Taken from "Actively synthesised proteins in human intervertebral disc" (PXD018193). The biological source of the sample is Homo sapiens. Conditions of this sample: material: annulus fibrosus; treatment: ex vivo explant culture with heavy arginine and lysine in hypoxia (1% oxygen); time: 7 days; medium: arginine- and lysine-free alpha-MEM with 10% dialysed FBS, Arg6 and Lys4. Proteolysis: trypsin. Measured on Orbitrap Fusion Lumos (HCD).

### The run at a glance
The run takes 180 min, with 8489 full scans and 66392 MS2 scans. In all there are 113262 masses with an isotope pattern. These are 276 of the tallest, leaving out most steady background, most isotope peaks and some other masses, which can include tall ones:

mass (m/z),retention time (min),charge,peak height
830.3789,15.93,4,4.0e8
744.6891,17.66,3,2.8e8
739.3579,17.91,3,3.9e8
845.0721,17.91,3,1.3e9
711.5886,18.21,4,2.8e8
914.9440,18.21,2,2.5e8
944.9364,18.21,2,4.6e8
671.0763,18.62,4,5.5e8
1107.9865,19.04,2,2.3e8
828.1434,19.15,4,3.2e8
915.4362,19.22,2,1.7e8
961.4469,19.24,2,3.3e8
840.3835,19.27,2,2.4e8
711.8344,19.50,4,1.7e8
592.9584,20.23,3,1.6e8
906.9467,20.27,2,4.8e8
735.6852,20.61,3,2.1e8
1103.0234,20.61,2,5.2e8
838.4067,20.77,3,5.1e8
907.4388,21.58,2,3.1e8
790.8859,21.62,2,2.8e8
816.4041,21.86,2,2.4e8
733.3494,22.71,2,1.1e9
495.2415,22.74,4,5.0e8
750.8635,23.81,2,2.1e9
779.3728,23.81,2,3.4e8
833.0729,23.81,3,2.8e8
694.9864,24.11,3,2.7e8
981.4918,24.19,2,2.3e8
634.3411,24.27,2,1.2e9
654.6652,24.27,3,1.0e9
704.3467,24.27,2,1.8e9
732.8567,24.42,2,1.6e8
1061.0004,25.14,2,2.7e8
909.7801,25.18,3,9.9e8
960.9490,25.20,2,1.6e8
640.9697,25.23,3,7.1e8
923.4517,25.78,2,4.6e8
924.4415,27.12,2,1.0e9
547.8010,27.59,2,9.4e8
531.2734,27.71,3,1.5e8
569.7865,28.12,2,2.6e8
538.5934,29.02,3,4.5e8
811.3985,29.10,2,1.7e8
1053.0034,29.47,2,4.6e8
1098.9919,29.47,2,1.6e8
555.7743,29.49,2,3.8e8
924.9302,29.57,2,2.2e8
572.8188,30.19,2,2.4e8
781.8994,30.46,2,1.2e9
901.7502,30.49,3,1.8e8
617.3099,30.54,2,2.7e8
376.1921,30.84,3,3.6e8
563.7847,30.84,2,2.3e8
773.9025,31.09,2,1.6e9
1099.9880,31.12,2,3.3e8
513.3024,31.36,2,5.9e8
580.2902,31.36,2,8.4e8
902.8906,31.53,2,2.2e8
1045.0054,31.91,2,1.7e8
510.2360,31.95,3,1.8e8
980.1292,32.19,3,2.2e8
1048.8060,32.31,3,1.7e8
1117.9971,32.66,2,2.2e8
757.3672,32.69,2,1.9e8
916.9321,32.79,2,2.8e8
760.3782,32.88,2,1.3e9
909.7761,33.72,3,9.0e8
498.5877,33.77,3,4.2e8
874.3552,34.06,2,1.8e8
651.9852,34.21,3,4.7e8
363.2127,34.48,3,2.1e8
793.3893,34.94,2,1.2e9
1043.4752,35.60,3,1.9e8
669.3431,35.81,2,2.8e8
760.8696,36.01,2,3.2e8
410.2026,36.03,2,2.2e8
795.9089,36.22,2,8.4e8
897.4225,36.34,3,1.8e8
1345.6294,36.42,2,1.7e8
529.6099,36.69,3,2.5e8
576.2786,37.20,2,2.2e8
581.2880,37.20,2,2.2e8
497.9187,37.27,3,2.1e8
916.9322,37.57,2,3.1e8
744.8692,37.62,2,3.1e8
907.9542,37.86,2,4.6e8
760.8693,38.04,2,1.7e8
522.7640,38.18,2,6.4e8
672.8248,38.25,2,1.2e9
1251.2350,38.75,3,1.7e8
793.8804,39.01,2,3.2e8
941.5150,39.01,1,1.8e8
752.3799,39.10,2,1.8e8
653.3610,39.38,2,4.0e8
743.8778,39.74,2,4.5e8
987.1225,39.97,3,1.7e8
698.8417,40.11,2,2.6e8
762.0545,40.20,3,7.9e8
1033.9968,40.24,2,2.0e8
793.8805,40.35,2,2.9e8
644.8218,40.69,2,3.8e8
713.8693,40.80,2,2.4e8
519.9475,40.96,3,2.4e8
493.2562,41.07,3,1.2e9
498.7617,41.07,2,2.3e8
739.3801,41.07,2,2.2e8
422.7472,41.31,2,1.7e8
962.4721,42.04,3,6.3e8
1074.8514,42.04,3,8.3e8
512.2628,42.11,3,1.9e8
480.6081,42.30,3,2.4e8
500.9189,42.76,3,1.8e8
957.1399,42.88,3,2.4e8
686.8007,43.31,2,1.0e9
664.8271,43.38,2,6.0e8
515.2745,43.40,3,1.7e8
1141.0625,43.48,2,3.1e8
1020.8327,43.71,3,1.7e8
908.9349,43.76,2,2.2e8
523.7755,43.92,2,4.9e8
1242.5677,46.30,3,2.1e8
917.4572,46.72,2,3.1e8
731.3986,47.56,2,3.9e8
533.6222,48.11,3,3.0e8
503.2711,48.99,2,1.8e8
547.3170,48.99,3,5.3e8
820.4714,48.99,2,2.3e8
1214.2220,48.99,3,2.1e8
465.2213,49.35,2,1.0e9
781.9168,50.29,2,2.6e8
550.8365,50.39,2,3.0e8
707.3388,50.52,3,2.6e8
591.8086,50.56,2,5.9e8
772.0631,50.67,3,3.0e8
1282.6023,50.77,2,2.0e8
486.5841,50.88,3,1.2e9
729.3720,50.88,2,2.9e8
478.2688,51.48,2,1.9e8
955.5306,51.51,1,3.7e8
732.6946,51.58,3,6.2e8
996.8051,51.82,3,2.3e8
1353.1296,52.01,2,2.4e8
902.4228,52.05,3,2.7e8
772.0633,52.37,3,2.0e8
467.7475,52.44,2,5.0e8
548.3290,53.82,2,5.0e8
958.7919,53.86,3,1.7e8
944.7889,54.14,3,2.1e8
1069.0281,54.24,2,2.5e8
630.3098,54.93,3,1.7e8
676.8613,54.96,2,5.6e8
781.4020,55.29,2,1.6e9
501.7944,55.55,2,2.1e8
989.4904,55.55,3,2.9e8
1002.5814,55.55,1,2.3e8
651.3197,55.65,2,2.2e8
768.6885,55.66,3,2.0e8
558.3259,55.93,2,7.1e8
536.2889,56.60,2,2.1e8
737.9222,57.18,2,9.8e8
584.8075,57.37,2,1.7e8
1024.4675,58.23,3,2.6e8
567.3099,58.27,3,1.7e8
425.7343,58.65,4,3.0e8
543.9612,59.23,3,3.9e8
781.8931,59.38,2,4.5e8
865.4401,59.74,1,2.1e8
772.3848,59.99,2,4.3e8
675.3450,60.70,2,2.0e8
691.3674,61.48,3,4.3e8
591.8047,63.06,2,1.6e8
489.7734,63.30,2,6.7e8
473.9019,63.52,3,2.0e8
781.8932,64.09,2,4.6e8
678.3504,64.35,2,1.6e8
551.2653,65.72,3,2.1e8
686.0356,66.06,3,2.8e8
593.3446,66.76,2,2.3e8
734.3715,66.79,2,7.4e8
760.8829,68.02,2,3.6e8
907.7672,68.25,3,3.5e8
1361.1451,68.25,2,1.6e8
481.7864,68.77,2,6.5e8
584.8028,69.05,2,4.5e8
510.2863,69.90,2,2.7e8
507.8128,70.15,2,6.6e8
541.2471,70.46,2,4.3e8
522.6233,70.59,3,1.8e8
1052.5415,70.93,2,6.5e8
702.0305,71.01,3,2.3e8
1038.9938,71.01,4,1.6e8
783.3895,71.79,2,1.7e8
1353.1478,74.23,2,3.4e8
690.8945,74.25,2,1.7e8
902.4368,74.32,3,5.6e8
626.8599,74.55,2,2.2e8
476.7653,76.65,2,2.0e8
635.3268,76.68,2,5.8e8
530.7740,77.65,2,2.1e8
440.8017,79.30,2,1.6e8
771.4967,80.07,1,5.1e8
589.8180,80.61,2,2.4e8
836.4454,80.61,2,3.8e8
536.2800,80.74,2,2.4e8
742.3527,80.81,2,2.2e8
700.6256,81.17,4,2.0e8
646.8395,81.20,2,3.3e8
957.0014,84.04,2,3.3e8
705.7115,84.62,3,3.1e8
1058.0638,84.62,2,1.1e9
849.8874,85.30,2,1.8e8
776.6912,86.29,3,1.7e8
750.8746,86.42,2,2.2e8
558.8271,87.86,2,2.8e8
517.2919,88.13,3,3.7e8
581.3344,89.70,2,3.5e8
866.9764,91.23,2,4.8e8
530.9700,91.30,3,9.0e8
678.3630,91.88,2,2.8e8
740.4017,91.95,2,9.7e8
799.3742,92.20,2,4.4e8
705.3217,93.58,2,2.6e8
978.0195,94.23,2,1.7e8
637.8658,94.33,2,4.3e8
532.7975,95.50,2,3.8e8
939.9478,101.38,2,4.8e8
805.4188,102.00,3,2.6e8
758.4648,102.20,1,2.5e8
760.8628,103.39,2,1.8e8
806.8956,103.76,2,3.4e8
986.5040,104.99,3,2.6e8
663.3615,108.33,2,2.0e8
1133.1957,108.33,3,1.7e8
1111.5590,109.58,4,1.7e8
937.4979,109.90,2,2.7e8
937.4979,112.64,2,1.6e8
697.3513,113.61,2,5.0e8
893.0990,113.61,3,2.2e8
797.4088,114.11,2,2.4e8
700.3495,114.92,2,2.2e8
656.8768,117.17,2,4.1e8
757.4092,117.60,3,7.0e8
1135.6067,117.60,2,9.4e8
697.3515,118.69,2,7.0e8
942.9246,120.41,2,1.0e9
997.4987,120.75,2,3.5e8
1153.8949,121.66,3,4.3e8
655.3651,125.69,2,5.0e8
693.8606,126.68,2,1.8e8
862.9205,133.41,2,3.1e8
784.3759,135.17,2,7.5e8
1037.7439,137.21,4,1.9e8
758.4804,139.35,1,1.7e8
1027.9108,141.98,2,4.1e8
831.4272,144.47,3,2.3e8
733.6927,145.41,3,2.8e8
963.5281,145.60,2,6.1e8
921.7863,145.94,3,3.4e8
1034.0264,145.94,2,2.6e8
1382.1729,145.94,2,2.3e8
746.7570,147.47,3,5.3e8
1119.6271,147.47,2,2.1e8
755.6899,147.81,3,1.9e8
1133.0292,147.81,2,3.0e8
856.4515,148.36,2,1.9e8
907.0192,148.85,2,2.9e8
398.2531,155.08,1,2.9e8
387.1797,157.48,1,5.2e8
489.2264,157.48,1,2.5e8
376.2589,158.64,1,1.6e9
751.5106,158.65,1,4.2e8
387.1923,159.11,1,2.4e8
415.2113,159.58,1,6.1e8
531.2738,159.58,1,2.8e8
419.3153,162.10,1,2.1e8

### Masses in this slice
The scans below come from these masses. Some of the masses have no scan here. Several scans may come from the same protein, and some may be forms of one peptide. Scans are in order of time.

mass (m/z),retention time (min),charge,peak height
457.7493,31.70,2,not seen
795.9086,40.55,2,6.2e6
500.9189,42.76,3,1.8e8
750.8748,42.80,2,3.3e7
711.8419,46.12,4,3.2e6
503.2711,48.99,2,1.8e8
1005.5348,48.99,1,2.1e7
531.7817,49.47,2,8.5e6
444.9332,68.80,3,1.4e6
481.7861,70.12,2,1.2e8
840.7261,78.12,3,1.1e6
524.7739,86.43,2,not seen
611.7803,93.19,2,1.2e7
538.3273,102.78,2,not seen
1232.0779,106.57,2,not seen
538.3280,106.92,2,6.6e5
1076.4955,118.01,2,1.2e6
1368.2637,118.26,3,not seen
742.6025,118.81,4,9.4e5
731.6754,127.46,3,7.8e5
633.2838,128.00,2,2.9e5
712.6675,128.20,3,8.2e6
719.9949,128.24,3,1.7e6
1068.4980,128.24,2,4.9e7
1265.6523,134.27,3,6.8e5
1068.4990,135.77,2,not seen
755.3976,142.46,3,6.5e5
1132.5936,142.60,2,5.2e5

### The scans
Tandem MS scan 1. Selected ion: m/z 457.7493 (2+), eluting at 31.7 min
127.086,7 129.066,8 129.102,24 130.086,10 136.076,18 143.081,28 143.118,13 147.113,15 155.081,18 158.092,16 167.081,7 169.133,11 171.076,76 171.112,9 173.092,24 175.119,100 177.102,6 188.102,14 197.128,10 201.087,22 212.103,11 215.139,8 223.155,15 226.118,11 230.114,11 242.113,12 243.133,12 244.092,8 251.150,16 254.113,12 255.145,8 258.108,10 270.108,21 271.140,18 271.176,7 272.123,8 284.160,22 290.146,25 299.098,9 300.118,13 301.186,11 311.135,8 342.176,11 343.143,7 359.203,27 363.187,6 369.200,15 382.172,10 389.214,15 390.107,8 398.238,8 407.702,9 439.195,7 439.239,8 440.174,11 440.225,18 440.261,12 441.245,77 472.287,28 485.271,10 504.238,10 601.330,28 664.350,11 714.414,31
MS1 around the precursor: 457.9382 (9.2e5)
Suggested sequence: AELEIPSR
ID confidence: secure, 99%
From: Cartilage intermediate layer protein 1 (CILP, O75339)
Assignments: 158.092 -> y1-NH3, 173.092 -> a2, 175.119 -> y1, 201.087 -> b2, 342.176 -> y3-NH3, 359.203 -> y3, 472.287 -> y4, 601.330 -> y5, 714.414 -> y6

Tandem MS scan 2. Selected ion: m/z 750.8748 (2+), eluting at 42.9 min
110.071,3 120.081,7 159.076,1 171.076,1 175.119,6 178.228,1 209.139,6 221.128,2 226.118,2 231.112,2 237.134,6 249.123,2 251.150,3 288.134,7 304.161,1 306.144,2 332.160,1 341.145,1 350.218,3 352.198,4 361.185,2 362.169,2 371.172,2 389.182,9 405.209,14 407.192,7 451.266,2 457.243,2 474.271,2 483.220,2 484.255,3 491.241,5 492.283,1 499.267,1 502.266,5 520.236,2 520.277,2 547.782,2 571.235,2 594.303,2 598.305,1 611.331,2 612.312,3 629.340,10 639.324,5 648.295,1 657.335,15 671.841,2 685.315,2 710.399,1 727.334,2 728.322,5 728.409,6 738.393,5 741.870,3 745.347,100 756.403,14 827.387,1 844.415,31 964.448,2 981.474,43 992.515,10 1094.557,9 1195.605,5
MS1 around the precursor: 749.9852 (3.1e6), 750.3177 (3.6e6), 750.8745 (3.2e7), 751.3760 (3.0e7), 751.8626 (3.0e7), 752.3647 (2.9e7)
Suggested sequence: GTFTLHVPQDTER
ID confidence: secure, 99%
From: Cartilage intermediate layer protein 1 (CILP, O75339)
Assignments: 110.071 -> Imm-H, 120.081 -> Imm-F, 159.076 -> b2, 175.119 -> y1, 209.139 -> int HV-CO, 221.128 -> int TF-CO, 226.118 -> int PQ, 231.112 -> int TF-H2O, 237.134 -> int HV, 249.123 -> int TF, 251.150 -> int LH, 288.134 -> b3-H2O, 304.161 -> y2, 306.144 -> b3, 341.145 -> int PQD, 350.218 -> int LHV, 352.198 -> int TLH, 389.182 -> b4-H2O, 405.209 -> y3, 407.192 -> b4, 451.266 -> int TLHV, 491.241 -> y8²⁺, 492.283 -> a5, 499.267 -> int FTLH, 502.266 -> b5-H2O, 520.236 -> y4, 520.277 -> b5, 547.782 -> y9²⁺, 571.235 -> int PQDTE, 598.305 -> y10²⁺, 629.340 -> a6, 639.324 -> b6-H2O, 648.295 -> y5, 657.335 -> b6, 671.841 -> y11²⁺, 727.334 -> y6-H2O, 728.322 -> y6-NH3, 728.409 -> a7, 738.393 -> b7-H2O, 741.870 -> parent-H2O²⁺, 745.347 -> y6, 756.403 -> b7, 827.387 -> y7-NH3, 844.415 -> y7, 964.448 -> y8-NH3, 981.474 -> y8, 1094.557 -> y9, 1195.605 -> y10

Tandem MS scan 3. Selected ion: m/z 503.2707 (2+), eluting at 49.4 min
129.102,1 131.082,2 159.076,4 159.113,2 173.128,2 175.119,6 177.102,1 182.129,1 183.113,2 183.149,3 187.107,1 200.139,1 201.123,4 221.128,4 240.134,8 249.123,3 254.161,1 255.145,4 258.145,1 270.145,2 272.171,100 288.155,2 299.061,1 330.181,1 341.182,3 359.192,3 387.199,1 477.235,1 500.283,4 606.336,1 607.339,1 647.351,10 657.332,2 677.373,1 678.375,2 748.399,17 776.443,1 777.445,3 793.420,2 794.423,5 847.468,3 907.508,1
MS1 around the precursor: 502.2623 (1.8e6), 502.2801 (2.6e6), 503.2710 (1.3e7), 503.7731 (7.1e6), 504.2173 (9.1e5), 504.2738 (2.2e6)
Suggested sequence: ASVTFLDPR
ID confidence: secure, 99%
From: Cartilage intermediate layer protein 1 (CILP, O75339)
Assignments: 131.082 -> a2, 159.076 -> b2, 159.113 -> int SV-CO, 173.128 -> int VT-CO, 175.119 -> y1, 183.113 -> int VT-H2O, 187.107 -> int SV, 201.123 -> int VT, 221.128 -> int TF-CO, 240.134 -> b3-H2O, 249.123 -> int TF, 254.161 -> y2-H2O, 255.145 -> y2-NH3, 258.145 -> b3, 270.145 -> int SVT-H2O, 272.171 -> y2, 288.155 -> int SVT, 341.182 -> b4-H2O, 359.192 -> b4, 387.199 -> y3, 477.235 -> int TFLD, 500.283 -> y4, 647.351 -> y5, 748.399 -> y6, 847.468 -> y7

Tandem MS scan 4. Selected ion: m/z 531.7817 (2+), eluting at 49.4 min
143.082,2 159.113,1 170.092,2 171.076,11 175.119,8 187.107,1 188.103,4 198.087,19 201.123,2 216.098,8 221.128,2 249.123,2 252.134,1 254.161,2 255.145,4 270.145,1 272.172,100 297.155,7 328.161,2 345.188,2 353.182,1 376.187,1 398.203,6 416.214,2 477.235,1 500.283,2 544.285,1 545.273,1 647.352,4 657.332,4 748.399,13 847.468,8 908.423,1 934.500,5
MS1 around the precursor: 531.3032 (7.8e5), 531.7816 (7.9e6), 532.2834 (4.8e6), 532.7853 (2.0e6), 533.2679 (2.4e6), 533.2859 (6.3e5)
Relative to scan 3, this peptide measures about 57.02 Da heavier. Shared peaks include that scan's y1, y2, y4, y5, y6 and y7. Moved by the same mass: that scan's b2 to 216.098, b4 to 416.214.
Suggested sequence: [+57.0215]-ASVTFLDPR
ID confidence: probable, 90%
From: Cartilage intermediate layer protein 1 (CILP, O75339)
Assignments: 159.113 -> int SV-CO, 175.119 -> y1, 187.107 -> int SV, 188.103 -> a2, 198.087 -> b2-H2O, 201.123 -> int VT, 216.098 -> b2, 221.128 -> int TF-CO, 249.123 -> int TF, 254.161 -> y2-H2O, 255.145 -> y2-NH3, 272.172 -> y2, 297.155 -> b3-H2O, 376.187 -> int FLD, 398.203 -> b4-H2O, 416.214 -> b4, 477.235 -> int TFLD, 500.283 -> y4, 545.273 -> b5-H2O, 647.352 -> y5, 748.399 -> y6, 847.468 -> y7, 934.500 -> y8

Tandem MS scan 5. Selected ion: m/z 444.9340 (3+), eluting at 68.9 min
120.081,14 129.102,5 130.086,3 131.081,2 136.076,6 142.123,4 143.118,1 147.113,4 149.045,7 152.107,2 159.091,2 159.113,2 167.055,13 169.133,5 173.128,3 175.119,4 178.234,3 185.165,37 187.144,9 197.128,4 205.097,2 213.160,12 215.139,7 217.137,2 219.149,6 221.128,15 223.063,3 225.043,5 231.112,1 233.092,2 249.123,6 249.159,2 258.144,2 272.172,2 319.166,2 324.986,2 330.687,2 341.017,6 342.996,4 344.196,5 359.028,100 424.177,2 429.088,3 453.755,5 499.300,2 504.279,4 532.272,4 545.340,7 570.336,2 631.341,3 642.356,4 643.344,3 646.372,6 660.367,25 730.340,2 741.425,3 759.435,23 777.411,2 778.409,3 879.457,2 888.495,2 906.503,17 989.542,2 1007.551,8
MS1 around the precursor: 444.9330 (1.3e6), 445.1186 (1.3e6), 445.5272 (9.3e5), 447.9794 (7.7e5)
Suggested sequence: LVLTFVDRLQ[+0.9840]K
ID confidence: secure, 98%
From: Cartilage intermediate layer protein 1 (CILP, O75339)
Assignments: 120.081 -> Imm-F, 129.102 -> y1-H2O, 130.086 -> y1-NH3, 147.113 -> y1, 185.165 -> a2, 213.160 -> b2, 258.144 -> y2-H2O, 330.687 -> y5²⁺, 453.755 -> y7²⁺, 504.279 -> y8²⁺, 545.340 -> y4, 642.356 -> y5-H2O, 643.344 -> y5-NH3, 660.367 -> y5, 741.425 -> y6-H2O, 759.435 -> y6, 888.495 -> y7-H2O, 906.503 -> y7, 989.542 -> y8-H2O, 1007.551 -> y8

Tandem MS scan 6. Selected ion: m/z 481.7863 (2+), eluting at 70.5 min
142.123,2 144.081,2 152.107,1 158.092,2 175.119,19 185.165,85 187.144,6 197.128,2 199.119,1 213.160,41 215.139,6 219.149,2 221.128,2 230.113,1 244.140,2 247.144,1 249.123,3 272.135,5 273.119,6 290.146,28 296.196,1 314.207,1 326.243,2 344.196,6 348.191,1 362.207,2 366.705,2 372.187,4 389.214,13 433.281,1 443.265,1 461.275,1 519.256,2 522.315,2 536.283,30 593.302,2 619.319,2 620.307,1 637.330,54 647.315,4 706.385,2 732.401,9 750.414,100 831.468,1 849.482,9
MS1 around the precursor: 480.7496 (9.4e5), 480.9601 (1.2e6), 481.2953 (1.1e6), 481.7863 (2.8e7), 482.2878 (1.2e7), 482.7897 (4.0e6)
Relative to scan 5, the neutral mass is about 370.22 Da lighter. The peaks in common include that scan's b2. Moved by the same mass: that scan's y4 to 175.119 (y1 here), y5 to 290.146 (y2 here), y6 to 389.214 (y3 here), y7 to 536.283 (y4 here), y8 to 637.330 (y5 here).
Suggested sequence: LVLTFVDR
ID confidence: secure, 99%
From: Cartilage intermediate layer protein 1 (CILP, O75339)
Assignments: 158.092 -> y1-NH3, 175.119 -> y1, 185.165 -> a2, 187.144 -> int LT-CO, 197.128 -> int LT-H2O, 213.160 -> b2, 215.139 -> int LT, 219.149 -> int FV-CO, 221.128 -> int TF-CO, 247.144 -> int FV, 249.123 -> int TF, 272.135 -> y2-H2O, 273.119 -> y2-NH3, 290.146 -> y2, 296.196 -> int VLT-H2O, 314.207 -> int VLT, 326.243 -> b3, 344.196 -> int LTF-H2O, 348.191 -> int TFV, 362.207 -> int LTF, 366.705 -> y6-H2O²⁺, 372.187 -> y3-NH3, 389.214 -> y3, 461.275 -> int VLTF, 519.256 -> y4-NH3, 536.283 -> y4, 619.319 -> y5-H2O, 620.307 -> y5-NH3, 637.330 -> y5, 732.401 -> y6-H2O, 750.414 -> y6, 831.468 -> y7-H2O, 849.482 -> y7

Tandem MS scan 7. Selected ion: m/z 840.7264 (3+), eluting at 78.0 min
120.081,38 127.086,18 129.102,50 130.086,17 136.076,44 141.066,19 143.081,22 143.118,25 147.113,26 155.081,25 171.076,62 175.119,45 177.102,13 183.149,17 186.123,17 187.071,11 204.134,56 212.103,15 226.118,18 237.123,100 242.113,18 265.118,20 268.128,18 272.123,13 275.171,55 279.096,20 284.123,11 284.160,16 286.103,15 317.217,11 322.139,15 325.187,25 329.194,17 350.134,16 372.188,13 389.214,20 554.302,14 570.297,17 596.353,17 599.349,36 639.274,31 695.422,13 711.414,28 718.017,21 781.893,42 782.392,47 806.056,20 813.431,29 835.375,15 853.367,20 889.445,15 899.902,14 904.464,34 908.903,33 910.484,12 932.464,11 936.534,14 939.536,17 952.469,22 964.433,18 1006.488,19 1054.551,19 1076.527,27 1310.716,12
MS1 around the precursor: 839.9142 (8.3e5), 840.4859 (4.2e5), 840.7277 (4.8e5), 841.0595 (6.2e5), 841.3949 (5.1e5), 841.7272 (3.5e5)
Suggested sequence: [+57.0215]-TYGMFSVDFRDEVTSEPLNAGK
ID confidence: outside chance, 25%
Next best: TYGM[+57.0215]FSVDFRDEVTSEPLNAGK - outside chance, 10%; anything else - favoured, 65%
From: Cartilage intermediate layer protein 1 (CILP, O75339), if the peptide is right
Assignments for the leading candidate: 120.081 -> Imm-F, 129.102 -> y1-H2O, 130.086 -> y1-NH3, 136.076 -> Imm-Y, 147.113 -> y1, 186.123 -> y2-H2O, 204.134 -> y2, 275.171 -> y3, 322.139 -> b2, 325.187 -> int PLN, 372.188 -> y4-NH3, 389.214 -> y4, 599.349 -> y6, 781.893 -> y14²⁺, 782.392 -> y14²⁺ 13C, 932.464 -> y17²⁺

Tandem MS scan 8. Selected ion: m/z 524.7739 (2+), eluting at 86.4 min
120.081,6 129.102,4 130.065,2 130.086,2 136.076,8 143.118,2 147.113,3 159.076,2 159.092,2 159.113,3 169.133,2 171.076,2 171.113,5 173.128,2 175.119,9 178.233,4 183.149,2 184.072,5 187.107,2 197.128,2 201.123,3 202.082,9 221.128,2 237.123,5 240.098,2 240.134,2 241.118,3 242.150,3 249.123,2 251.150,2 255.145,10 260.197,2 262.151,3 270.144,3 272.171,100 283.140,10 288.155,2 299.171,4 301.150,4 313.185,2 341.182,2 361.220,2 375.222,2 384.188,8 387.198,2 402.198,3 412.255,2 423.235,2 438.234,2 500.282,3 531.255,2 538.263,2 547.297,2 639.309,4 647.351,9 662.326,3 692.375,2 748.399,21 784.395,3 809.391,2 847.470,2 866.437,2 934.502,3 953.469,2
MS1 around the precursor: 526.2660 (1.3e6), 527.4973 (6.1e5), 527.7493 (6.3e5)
Against scan 4, this peptide measures about 14.02 Da lighter. Recurring here: that scan's y1, y2, y4, y5, y6, y7 and y8. Moved by the same mass: that scan's b2 to 202.082, b4 to 402.198.
Suggested sequence: [+43.0058]-ASVTFLDPR
ID confidence: probable, 85%
Next best: anything else - outside chance, 15%
From: Cartilage intermediate layer protein 1 (CILP, O75339)
Assignments: 120.081 -> Imm-F, 159.113 -> int SV-CO, 173.128 -> int VT-CO, 175.119 -> y1, 184.072 -> b2-H2O, 187.107 -> int SV, 201.123 -> int VT, 202.082 -> b2, 221.128 -> int TF-CO, 249.123 -> int TF, 255.145 -> y2-NH3, 270.144 -> int SVT-H2O, 272.171 -> y2, 283.140 -> b3-H2O, 288.155 -> int SVT, 301.150 -> b3, 384.188 -> b4-H2O, 387.198 -> y3, 402.198 -> b4, 500.282 -> y4, 531.255 -> b5-H2O, 647.351 -> y5, 748.399 -> y6, 847.470 -> y7, 934.502 -> y8

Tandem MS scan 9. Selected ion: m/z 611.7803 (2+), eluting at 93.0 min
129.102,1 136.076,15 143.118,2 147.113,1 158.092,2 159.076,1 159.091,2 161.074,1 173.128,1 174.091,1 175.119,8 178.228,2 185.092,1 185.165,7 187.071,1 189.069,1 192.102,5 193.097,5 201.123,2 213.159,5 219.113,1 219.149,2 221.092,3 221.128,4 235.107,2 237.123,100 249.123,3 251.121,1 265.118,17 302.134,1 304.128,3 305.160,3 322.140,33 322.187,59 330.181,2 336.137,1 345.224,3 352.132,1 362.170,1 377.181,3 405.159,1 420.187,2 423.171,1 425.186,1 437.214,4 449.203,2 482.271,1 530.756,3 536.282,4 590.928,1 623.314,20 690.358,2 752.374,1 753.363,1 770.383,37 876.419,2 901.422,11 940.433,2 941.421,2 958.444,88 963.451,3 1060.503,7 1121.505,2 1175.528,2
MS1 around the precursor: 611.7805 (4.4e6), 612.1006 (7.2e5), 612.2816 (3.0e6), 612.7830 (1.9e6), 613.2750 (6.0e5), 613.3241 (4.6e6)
Suggested sequence: TYGMFSVDFR
ID confidence: secure, 99%
From: Cartilage intermediate layer protein 1 (CILP, O75339)
Assignments: 136.076 -> Imm-Y, 158.092 -> y1-NH3, 161.074 -> int GM-CO, 175.119 -> y1, 189.069 -> int GM, 193.097 -> int YG-CO, 221.092 -> int YG, 235.107 -> int FS, 237.123 -> a2, 265.118 -> b2, 302.134 -> int SVD, 304.128 -> b3-H2O, 305.160 -> y2-NH3, 322.140 -> b3, 322.187 -> y2, 336.137 -> int GMF, 352.132 -> int YGM, 362.170 -> int VDF, 377.181 -> y6-NH3²⁺, 420.187 -> y3-NH3, 423.171 -> int GMFS, 437.214 -> y3, 449.203 -> int FSVD, 536.282 -> y4, 623.314 -> y5, 752.374 -> y6-H2O, 770.383 -> y6, 901.422 -> y7, 940.433 -> y8-H2O, 941.421 -> y8-NH3, 958.444 -> y8, 1121.505 -> y9

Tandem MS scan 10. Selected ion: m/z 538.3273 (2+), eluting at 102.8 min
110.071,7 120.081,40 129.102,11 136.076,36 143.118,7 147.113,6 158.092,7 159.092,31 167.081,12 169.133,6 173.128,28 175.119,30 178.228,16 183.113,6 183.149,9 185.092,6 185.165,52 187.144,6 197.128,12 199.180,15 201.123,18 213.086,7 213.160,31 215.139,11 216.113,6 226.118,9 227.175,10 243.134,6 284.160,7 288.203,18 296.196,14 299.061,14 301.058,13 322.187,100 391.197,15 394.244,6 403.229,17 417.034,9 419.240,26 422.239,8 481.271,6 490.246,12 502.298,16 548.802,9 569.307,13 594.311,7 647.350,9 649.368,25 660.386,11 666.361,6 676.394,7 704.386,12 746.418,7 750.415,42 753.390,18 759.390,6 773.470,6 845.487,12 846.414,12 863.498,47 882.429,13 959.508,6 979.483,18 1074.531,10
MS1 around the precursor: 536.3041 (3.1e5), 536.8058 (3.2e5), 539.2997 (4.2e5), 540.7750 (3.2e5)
Relative to scan 6, this peptide measures about 113.08 Da heavier. Shared peaks include scan 6's b2. Shifted by that mass: that scan's y1 to 288.203 (y2 here), y2 to 403.229 (y3 here), y3 to 502.298 (y4 here), y4 to 649.368 (y5 here), y5 to 750.415 (y6 here).
Suggested sequence: LVLTFVDRL
ID confidence: secure, 99%
From: Cartilage intermediate layer protein 1 (CILP, O75339)
Assignments: 120.081 -> Imm-F, 185.165 -> a2, 213.160 -> b2, 288.203 -> y2, 403.229 -> y3, 502.298 -> y4, 649.368 -> y5, 750.415 -> y6, 845.487 -> y7-H2O, 863.498 -> y7

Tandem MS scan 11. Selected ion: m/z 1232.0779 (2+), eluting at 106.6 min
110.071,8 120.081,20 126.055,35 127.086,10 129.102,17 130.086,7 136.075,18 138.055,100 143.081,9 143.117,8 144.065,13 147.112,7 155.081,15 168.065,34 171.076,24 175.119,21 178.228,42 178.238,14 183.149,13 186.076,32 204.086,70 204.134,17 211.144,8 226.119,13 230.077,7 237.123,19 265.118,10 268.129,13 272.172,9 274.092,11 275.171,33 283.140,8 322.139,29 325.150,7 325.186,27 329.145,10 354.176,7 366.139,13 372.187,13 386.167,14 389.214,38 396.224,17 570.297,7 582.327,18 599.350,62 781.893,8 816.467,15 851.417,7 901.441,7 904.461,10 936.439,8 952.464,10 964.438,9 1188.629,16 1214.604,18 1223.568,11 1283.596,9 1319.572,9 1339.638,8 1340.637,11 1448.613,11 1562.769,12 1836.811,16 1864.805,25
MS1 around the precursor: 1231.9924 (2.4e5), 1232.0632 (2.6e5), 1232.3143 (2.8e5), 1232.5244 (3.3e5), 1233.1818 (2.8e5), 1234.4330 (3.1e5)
Compared with scan 9, the neutral mass is about 1240.60 Da heavier. The peaks in common include scan 9's b2 and b3. Moved by the same mass: that scan's y2 to 1562.769 (y14 here).
Suggested sequence: TYGMFSVDFRDEVTSEPLNAGK
ID confidence: probable, 90%
From: Cartilage intermediate layer protein 1 (CILP, O75339)
Assignments: 120.081 -> Imm-F, 129.102 -> y1-H2O, 130.086 -> y1-NH3, 136.075 -> Imm-Y, 147.112 -> y1, 204.134 -> y2, 237.123 -> a2, 265.118 -> b2, 275.171 -> y3, 322.139 -> b3, 325.186 -> int PLN, 372.187 -> y4-NH3, 389.214 -> y4, 396.224 -> int PLNA, 582.327 -> y6-NH3, 599.350 -> y6, 781.893 -> y14²⁺, 1223.568 -> parent-NH3²⁺, 1319.572 -> b11, 1448.613 -> b12, 1562.769 -> y14, 1836.811 -> a16, 1864.805 -> b16

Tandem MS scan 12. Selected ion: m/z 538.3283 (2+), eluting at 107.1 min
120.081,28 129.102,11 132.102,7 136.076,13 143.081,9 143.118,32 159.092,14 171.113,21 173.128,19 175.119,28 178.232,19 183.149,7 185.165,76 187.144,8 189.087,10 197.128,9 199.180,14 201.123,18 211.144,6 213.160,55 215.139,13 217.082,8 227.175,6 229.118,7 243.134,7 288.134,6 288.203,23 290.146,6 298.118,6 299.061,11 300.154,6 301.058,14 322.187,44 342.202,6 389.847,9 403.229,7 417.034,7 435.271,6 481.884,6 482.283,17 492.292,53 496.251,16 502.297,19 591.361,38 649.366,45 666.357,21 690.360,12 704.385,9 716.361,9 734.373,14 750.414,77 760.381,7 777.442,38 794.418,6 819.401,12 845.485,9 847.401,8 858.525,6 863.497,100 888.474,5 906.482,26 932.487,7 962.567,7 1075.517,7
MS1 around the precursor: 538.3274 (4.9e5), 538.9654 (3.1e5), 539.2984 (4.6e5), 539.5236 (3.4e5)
The same precursor as scan 10, but 4 min later. The peaks in common include scan 10's b2, y2, y3, y4, y5, y6 and y7.
Suggested sequence: LVLTFVDRL
ID confidence: secure, 99%
From: Cartilage intermediate layer protein 1 (CILP, O75339)
Assignments: 120.081 -> Imm-F, 132.102 -> y1, 185.165 -> a2, 213.160 -> b2, 288.203 -> y2, 403.229 -> y3, 502.297 -> y4, 649.366 -> y5, 750.414 -> y6, 845.485 -> y7-H2O, 863.497 -> y7, 962.567 -> y8

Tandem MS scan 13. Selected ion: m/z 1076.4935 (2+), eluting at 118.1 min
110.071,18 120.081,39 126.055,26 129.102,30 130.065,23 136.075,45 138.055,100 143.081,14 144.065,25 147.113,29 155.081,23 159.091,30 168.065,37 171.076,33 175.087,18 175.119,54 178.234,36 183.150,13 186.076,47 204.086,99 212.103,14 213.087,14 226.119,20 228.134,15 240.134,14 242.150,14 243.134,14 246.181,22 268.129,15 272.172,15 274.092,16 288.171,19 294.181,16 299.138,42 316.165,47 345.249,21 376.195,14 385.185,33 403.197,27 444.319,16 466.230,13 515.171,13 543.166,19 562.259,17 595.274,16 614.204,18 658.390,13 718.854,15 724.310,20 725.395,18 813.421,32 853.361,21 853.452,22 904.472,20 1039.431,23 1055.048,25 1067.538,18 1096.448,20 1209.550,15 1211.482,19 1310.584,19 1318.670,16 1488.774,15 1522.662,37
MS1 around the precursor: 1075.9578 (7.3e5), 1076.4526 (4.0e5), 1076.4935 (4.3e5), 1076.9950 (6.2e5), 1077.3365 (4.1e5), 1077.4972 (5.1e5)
Suggested sequence: LW[+15.9949]SLNPDTGLWEEEGDFK
ID confidence: favoured, 75%
Next best: anything else - outside chance, 25%
From: Cartilage intermediate layer protein 1 (CILP, O75339), if the peptide is right
Assignments: 120.081 -> Imm-F, 129.102 -> y1-H2O, 147.113 -> y1, 159.091 -> Imm-W, 288.171 -> a2, 294.181 -> y2, 316.165 -> b2, 385.185 -> b3-H2O, 403.197 -> b3, 466.230 -> y4, 595.274 -> y5, 724.310 -> y6, 853.361 -> y7, 1039.431 -> y8, 1209.550 -> y10, 1310.584 -> y11, 1522.662 -> y13

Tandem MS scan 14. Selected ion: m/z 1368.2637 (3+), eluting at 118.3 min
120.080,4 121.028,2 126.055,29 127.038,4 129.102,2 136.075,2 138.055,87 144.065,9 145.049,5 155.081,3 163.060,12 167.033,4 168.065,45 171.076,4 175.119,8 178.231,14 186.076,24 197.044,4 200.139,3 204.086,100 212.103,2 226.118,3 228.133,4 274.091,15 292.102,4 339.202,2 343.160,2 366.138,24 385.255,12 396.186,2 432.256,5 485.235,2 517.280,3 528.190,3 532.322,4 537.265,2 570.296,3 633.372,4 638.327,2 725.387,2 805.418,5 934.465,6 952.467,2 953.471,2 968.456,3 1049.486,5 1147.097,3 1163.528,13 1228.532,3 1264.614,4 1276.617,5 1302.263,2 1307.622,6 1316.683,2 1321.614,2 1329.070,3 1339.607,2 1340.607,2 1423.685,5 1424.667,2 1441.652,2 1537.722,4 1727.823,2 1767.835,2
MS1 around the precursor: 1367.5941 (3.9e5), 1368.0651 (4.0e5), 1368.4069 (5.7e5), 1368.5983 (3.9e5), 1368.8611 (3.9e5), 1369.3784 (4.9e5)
Suggested sequence: no peptide assigned

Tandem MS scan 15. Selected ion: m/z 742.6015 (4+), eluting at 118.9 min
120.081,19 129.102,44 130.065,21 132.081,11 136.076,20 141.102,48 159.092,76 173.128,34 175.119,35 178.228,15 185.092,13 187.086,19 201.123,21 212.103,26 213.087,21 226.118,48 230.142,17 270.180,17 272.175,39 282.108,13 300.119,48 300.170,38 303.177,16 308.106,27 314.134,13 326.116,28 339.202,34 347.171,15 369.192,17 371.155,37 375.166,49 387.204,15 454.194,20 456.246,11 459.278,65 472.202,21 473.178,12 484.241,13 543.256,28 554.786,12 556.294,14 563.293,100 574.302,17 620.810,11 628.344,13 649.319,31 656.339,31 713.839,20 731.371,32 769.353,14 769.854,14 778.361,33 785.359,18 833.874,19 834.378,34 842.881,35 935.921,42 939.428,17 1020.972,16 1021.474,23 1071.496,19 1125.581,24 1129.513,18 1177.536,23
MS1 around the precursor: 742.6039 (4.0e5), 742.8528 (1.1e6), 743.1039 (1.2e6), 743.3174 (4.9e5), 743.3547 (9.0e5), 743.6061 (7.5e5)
Suggested sequence: LWSLNPDTGLWEEEGDFKFEN[+0.9840]QRR
ID confidence: probable, 95%
From: Cartilage intermediate layer protein 1 (CILP, O75339)
Assignments: 120.081 -> Imm-F, 159.092 -> Imm-W, 173.128 -> int SL-CO, 175.119 -> y1, 185.092 -> int PD-CO, 201.123 -> int SL, 212.103 -> int NP, 213.087 -> int PD, 230.142 -> y3²⁺, 272.175 -> a2, 300.170 -> b2, 314.134 -> int PDT, 369.192 -> b3-H2O, 371.155 -> int PDTG, 387.204 -> b3, 459.278 -> y3, 484.241 -> int PDTGL, 556.294 -> y4-H2O, 563.293 -> y8²⁺, 574.302 -> y4, 620.810 -> y9²⁺, 649.319 -> y10²⁺, 713.839 -> y11²⁺, 769.353 -> y12-H2O²⁺, 769.854 -> y12-NH3²⁺, 778.361 -> y12²⁺, 785.359 -> y19³⁺, 833.874 -> y13-H2O²⁺, 834.378 -> y13-H2O²⁺ 13C, 842.881 -> y13²⁺, 935.921 -> y14²⁺, 1020.972 -> y16²⁺, 1021.474 -> y16²⁺ 13C, 1071.496 -> y17²⁺, 1125.581 -> y8, 1177.536 -> y19²⁺

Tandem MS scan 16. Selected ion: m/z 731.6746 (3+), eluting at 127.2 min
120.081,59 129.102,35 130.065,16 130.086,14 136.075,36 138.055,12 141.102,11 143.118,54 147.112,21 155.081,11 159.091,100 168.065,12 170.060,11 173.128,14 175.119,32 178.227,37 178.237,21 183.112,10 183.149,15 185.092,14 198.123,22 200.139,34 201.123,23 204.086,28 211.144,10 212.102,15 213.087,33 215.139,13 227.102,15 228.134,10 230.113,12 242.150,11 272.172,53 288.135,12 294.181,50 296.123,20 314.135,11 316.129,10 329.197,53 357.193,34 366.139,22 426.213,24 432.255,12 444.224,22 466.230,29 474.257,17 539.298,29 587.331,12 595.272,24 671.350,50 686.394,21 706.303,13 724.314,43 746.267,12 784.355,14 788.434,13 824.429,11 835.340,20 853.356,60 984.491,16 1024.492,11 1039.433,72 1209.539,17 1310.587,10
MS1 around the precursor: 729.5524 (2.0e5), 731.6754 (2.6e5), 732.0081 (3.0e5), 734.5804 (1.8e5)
Suggested sequence: [+57.0215]-LWSLNPDTGLWEEEGDFK
ID confidence: favoured, 75%
Next best: anything else - outside chance, 25%
From: Cartilage intermediate layer protein 1 (CILP, O75339), if the peptide is right
Assignments: 120.081 -> Imm-F, 129.102 -> y1-H2O, 130.086 -> y1-NH3, 143.118 -> a1, 147.112 -> y1, 159.091 -> Imm-W, 173.128 -> int SL-CO, 183.112 -> int SL-H2O, 185.092 -> int PD-CO, 200.139 -> int LN-CO, 201.123 -> int SL, 212.102 -> int NP, 213.087 -> int PD, 228.134 -> int LN, 288.135 -> int WE-CO, 294.181 -> y2, 296.123 -> int PDT-H2O, 314.135 -> int PDT, 316.129 -> int WE, 329.197 -> a2, 357.193 -> b2, 426.213 -> b3-H2O, 444.224 -> b3, 466.230 -> y4, 539.298 -> b4-H2O, 595.272 -> y5, 671.350 -> b5, 706.303 -> y6-H2O, 724.314 -> y6, 835.340 -> y7-H2O, 853.356 -> y7, 1039.433 -> y8, 1209.539 -> y10, 1310.587 -> y11

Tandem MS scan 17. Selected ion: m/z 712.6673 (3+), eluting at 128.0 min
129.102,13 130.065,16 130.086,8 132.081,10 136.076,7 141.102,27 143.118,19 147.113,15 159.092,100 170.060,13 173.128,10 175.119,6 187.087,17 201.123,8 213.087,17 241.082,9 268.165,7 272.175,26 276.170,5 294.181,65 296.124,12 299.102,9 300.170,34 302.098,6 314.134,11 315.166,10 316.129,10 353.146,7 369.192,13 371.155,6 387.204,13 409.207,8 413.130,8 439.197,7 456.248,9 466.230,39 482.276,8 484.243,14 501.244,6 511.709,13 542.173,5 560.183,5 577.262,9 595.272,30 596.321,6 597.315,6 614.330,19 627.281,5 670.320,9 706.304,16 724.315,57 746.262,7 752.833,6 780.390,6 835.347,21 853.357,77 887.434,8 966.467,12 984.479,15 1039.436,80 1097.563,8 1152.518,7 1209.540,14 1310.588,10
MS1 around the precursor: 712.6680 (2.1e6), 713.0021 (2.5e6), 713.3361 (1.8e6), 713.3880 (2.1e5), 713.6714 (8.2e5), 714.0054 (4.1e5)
Relative to scan 15, the neutral mass is about 831.40 Da lighter. Shared peaks include scan 15's b2 and b3. Shifted by that mass: scan 15's y8 to 294.181 (y2 here).
Suggested sequence: LWSLNPDTGLWEEEGDFK
ID confidence: secure, 99%
From: Cartilage intermediate layer protein 1 (CILP, O75339)
Assignments: 129.102 -> y1-H2O, 130.086 -> y1-NH3, 147.113 -> y1, 159.092 -> Imm-W, 173.128 -> int SL-CO, 201.123 -> int SL, 213.087 -> int PD, 272.175 -> a2, 276.170 -> y2-H2O, 294.181 -> y2, 296.124 -> int PDT-H2O, 300.170 -> b2, 302.098 -> int EGD, 314.134 -> int PDT, 315.166 -> int SLN, 316.129 -> int WE, 369.192 -> b3-H2O, 371.155 -> int PDTG, 387.204 -> b3, 409.207 -> y3, 466.230 -> y4, 482.276 -> b4-H2O, 484.243 -> int PDTGL, 501.244 -> int WSLN, 511.709 -> y8-NH3²⁺, 577.262 -> y5-H2O, 595.272 -> y5, 596.321 -> b5-H2O, 614.330 -> b5, 670.320 -> int PDTGLW, 706.304 -> y6-H2O, 724.315 -> y6, 752.833 -> y13-H2O²⁺, 835.347 -> y7-H2O, 853.357 -> y7, 966.467 -> b9-H2O, 984.479 -> b9, 1039.436 -> y8, 1097.563 -> b10, 1152.518 -> y9, 1209.540 -> y10, 1310.588 -> y11

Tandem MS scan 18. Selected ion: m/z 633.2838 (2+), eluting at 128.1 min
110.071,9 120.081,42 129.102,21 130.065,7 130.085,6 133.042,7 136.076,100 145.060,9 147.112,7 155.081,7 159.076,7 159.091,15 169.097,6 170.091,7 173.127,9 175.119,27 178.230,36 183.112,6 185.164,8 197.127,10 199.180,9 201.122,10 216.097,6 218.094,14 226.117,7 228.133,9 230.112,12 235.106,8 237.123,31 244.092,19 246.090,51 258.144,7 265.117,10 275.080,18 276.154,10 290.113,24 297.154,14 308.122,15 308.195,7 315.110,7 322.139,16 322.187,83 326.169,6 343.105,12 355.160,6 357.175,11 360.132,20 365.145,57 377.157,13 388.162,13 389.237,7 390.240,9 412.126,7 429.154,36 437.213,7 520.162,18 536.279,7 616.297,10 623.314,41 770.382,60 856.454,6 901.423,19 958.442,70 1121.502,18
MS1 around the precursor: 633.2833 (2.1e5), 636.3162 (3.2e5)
Against scan 9, the neutral mass is about 43.01 Da heavier. The peaks in common include that scan's y2, y3, y4, y5, y6, y7, y8 and y9. Moved by the same mass: scan 9's b2 to 308.122, b3 to 365.145.
Suggested sequence: [+43.0058]-TYGMFSVDFR
ID confidence: probable, 85%
Next best: anything else - outside chance, 15%
From: Cartilage intermediate layer protein 1 (CILP, O75339)
Assignments: 120.081 -> Imm-F, 136.076 -> Imm-Y, 145.060 -> b1, 175.119 -> y1, 235.106 -> int FS, 290.113 -> b2-H2O, 308.122 -> b2, 322.187 -> y2, 365.145 -> b3, 437.213 -> y3, 536.279 -> y4, 623.314 -> y5, 770.382 -> y6, 901.423 -> y7, 958.442 -> y8, 1121.502 -> y9

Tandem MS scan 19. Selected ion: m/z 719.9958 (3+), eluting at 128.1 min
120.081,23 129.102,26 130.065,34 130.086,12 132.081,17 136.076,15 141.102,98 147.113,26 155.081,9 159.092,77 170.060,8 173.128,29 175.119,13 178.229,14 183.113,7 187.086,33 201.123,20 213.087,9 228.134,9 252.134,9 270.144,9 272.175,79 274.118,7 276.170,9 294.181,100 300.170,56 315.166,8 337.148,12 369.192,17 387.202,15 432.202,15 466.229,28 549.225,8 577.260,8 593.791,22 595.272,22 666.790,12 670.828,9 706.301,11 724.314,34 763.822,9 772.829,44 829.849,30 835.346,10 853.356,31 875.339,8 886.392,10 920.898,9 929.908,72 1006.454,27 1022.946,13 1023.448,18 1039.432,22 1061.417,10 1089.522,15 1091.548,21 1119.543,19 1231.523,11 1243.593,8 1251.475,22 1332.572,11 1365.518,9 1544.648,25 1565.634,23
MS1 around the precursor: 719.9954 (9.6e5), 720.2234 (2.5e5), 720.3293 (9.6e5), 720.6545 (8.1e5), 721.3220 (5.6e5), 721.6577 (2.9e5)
Suggested sequence: unknown

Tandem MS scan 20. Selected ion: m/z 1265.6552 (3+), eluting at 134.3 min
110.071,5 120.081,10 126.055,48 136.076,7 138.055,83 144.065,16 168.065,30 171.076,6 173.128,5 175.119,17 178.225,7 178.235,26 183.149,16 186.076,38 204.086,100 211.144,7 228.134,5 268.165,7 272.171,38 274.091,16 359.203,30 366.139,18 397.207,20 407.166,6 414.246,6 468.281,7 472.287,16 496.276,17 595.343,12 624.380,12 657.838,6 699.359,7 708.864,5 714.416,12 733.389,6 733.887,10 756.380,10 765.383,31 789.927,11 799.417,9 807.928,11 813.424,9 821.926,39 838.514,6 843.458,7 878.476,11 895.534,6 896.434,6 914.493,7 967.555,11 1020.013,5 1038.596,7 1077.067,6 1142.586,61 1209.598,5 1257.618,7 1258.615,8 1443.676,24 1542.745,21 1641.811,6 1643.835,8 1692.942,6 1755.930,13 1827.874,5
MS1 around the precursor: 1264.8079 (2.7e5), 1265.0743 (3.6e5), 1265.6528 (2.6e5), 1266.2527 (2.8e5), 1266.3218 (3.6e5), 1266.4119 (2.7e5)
Suggested sequence: RKKPITLEAM[+15.9949]ETN[+0.9840]IIPLGEVVGEDPMAELEIPSR as its M+2 isotope
ID confidence: probable, 85%
Next best: anything else - outside chance, 15%
From: Cartilage intermediate layer protein 1 (CILP, O75339)
Assignments: 175.119 -> y1, 228.134 -> y4-NH3²⁺, 268.165 -> int PLG, 359.203 -> y3, 397.207 -> int PLGE, 472.287 -> y4, 496.276 -> int PLGEV, 595.343 -> int PLGEVV, 714.416 -> y6, 813.424 -> b14-NH3²⁺, 843.458 -> y7, 914.493 -> y8, 1142.586 -> y10, 1257.618 -> y11, 1258.615 -> y11 13C, 1443.676 -> y13, 1542.745 -> y14, 1641.811 -> y15, 1827.874 -> y17

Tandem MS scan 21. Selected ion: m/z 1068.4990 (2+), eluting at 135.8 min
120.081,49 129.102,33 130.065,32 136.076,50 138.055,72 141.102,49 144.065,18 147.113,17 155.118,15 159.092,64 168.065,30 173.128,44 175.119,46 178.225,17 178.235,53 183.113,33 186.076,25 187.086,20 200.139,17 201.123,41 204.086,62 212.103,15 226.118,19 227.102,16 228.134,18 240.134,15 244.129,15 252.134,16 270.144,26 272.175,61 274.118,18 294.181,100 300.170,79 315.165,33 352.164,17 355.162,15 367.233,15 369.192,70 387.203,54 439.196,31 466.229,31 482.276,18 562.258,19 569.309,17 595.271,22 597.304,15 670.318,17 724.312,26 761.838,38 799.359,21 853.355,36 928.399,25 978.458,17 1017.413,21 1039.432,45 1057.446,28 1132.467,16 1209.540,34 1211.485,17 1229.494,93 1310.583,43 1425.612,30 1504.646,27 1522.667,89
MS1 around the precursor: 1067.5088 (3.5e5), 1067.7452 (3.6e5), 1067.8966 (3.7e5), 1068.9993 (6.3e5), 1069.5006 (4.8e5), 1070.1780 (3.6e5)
Same neutral mass as scan 17, at another charge, but 8 min later. Shared peaks include scan 17's y2, y4, y5, y6, y7, y8, y10 and y11.
Suggested sequence: LWSLNPDTGLWEEEGDFK
ID confidence: secure, 99%
From: Cartilage intermediate layer protein 1 (CILP, O75339)
Assignments: 120.081 -> Imm-F, 129.102 -> y1-H2O, 147.113 -> y1, 159.092 -> Imm-W, 173.128 -> int SL-CO, 183.113 -> int SL-H2O, 200.139 -> int LN-CO, 201.123 -> int SL, 212.103 -> int NP, 228.134 -> int LN, 272.175 -> a2, 274.118 -> int WS, 294.181 -> y2, 300.170 -> b2, 315.165 -> int SLN, 369.192 -> b3-H2O, 387.203 -> b3, 466.229 -> y4, 482.276 -> b4-H2O, 595.271 -> y5, 597.304 -> b5-NH3, 670.318 -> int PDTGLW, 724.312 -> y6, 761.838 -> y13²⁺, 853.355 -> y7, 1039.432 -> y8, 1209.540 -> y10, 1310.583 -> y11, 1425.612 -> y12, 1504.646 -> y13-H2O, 1522.667 -> y13

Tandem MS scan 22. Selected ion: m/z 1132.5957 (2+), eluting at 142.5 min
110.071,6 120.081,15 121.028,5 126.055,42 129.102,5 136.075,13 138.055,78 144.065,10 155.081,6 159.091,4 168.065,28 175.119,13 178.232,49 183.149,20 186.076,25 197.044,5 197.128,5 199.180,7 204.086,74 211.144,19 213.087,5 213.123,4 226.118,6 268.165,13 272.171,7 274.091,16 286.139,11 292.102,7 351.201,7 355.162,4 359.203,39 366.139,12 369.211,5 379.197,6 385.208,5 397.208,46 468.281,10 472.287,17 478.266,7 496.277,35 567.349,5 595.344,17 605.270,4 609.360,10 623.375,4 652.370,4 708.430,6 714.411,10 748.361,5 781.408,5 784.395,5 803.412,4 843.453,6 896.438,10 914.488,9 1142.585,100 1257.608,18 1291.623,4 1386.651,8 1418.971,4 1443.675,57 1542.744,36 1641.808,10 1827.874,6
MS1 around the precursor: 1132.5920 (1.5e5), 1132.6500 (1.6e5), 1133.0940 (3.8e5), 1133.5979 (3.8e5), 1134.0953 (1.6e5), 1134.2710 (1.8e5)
Relative to scan 1, the neutral mass is about 1349.69 Da heavier. The peaks in common include that scan's y1, y3, y4 and y6.
Suggested sequence: IIPLGEVVGEDPMAELEIPSR
ID confidence: secure, 99%
From: Cartilage intermediate layer protein 1 (CILP, O75339)
Assignments: 175.119 -> y1, 199.180 -> a2, 268.165 -> int PLG, 286.139 -> int GEV, 359.203 -> y3, 385.208 -> int GEVV, 397.208 -> int PLGE, 472.287 -> y4, 496.277 -> int PLGEV, 595.344 -> int PLGEVV, 623.375 -> b6, 714.411 -> y6, 843.453 -> y7, 914.488 -> y8, 1142.585 -> y10, 1257.608 -> y11, 1386.651 -> y12, 1443.675 -> y13, 1542.744 -> y14, 1641.808 -> y15, 1827.874 -> y17

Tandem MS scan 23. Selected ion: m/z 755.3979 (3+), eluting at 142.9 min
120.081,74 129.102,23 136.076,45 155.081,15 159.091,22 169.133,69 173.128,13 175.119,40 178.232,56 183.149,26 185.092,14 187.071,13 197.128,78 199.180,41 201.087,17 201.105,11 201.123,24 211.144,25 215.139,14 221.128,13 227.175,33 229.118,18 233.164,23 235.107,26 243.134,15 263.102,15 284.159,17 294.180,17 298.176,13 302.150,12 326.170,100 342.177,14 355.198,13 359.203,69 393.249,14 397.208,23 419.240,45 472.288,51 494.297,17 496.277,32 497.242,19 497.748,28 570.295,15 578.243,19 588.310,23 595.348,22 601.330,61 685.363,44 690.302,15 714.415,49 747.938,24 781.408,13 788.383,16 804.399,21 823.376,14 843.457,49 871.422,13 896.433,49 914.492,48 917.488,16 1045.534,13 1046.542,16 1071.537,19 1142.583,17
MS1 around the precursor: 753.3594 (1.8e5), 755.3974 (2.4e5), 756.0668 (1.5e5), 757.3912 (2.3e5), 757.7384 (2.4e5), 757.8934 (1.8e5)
Same neutral mass as scan 22, in a different charge state and at about the same time. The peaks in common include that scan's y1, y3, y4, y6, y7, y8 and y10.
Suggested sequence: IIPLGEVVGEDPMAELEIPSR
ID confidence: secure, 99%
From: Cartilage intermediate layer protein 1 (CILP, O75339)
Assignments: 175.119 -> y1, 199.180 -> a2, 227.175 -> b2, 298.176 -> int IPS, 342.177 -> y3-NH3, 359.203 -> y3, 397.208 -> int PLGE, 472.288 -> y4, 496.277 -> int PLGEV, 595.348 -> int PLGEVV, 601.330 -> y5, 714.415 -> y6, 843.457 -> y7, 914.492 -> y8, 1045.534 -> y9, 1046.542 -> y9 13C, 1142.583 -> y10

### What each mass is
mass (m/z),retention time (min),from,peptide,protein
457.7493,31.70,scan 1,AELEIPSR,CILP
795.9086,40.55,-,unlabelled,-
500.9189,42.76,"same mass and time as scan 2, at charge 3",GTFTLHVPQDTER,CILP
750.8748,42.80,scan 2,GTFTLHVPQDTER,CILP
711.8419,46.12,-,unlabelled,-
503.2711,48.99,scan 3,ASVTFLDPR,CILP
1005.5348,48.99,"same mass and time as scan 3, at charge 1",ASVTFLDPR,CILP
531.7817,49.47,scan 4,[+57.0215]-ASVTFLDPR,CILP
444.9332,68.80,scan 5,LVLTFVDRLQ[+0.9840]K,CILP
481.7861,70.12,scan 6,LVLTFVDR,CILP
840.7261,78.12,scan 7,[+57.0215]-TYGMFSVDFRDEVTSEPLNAGK (only a guess),"CILP, if the peptide is right"
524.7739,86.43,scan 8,[+43.0058]-ASVTFLDPR,CILP
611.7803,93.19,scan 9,TYGMFSVDFR,CILP
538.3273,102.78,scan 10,LVLTFVDRL,CILP
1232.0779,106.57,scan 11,TYGMFSVDFRDEVTSEPLNAGK,CILP
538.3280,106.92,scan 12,LVLTFVDRL,CILP
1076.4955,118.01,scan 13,LW[+15.9949]SLNPDTGLWEEEGDFK (uncertain),"CILP, if the peptide is right"
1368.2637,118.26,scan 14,unlabelled,-
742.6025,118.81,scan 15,LWSLNPDTGLWEEEGDFKFEN[+0.9840]QRR,CILP
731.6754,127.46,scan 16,[+57.0215]-LWSLNPDTGLWEEEGDFK (uncertain),"CILP, if the peptide is right"
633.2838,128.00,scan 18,[+43.0058]-TYGMFSVDFR,CILP
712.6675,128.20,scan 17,LWSLNPDTGLWEEEGDFK,CILP
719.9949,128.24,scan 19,unlabelled,-
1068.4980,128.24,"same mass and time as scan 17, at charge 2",LWSLNPDTGLWEEEGDFK,CILP
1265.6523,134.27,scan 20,RKKPITLEAM[+15.9949]ETN[+0.9840]IIPLGEVVGEDPMAELEIPSR as its M+2 isotope,CILP
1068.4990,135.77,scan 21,LWSLNPDTGLWEEEGDFK,CILP
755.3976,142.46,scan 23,IIPLGEVVGEDPMAELEIPSR,CILP
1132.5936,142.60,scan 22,IIPLGEVVGEDPMAELEIPSR,CILP

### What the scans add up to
- Scans 1, 2, 3, 4, 5, 6, 8, 9, 10, 11, 12, 15, 17, 18, 20, 21, 22 and 23: 12 peptides of Cartilage intermediate layer protein 1 (CILP, O75339). These scans cover residues 524-547, 573-606, 622-630, 656-677 and 698-721 of its 1184 residues. Scans 7, 13 and 16 may belong here too.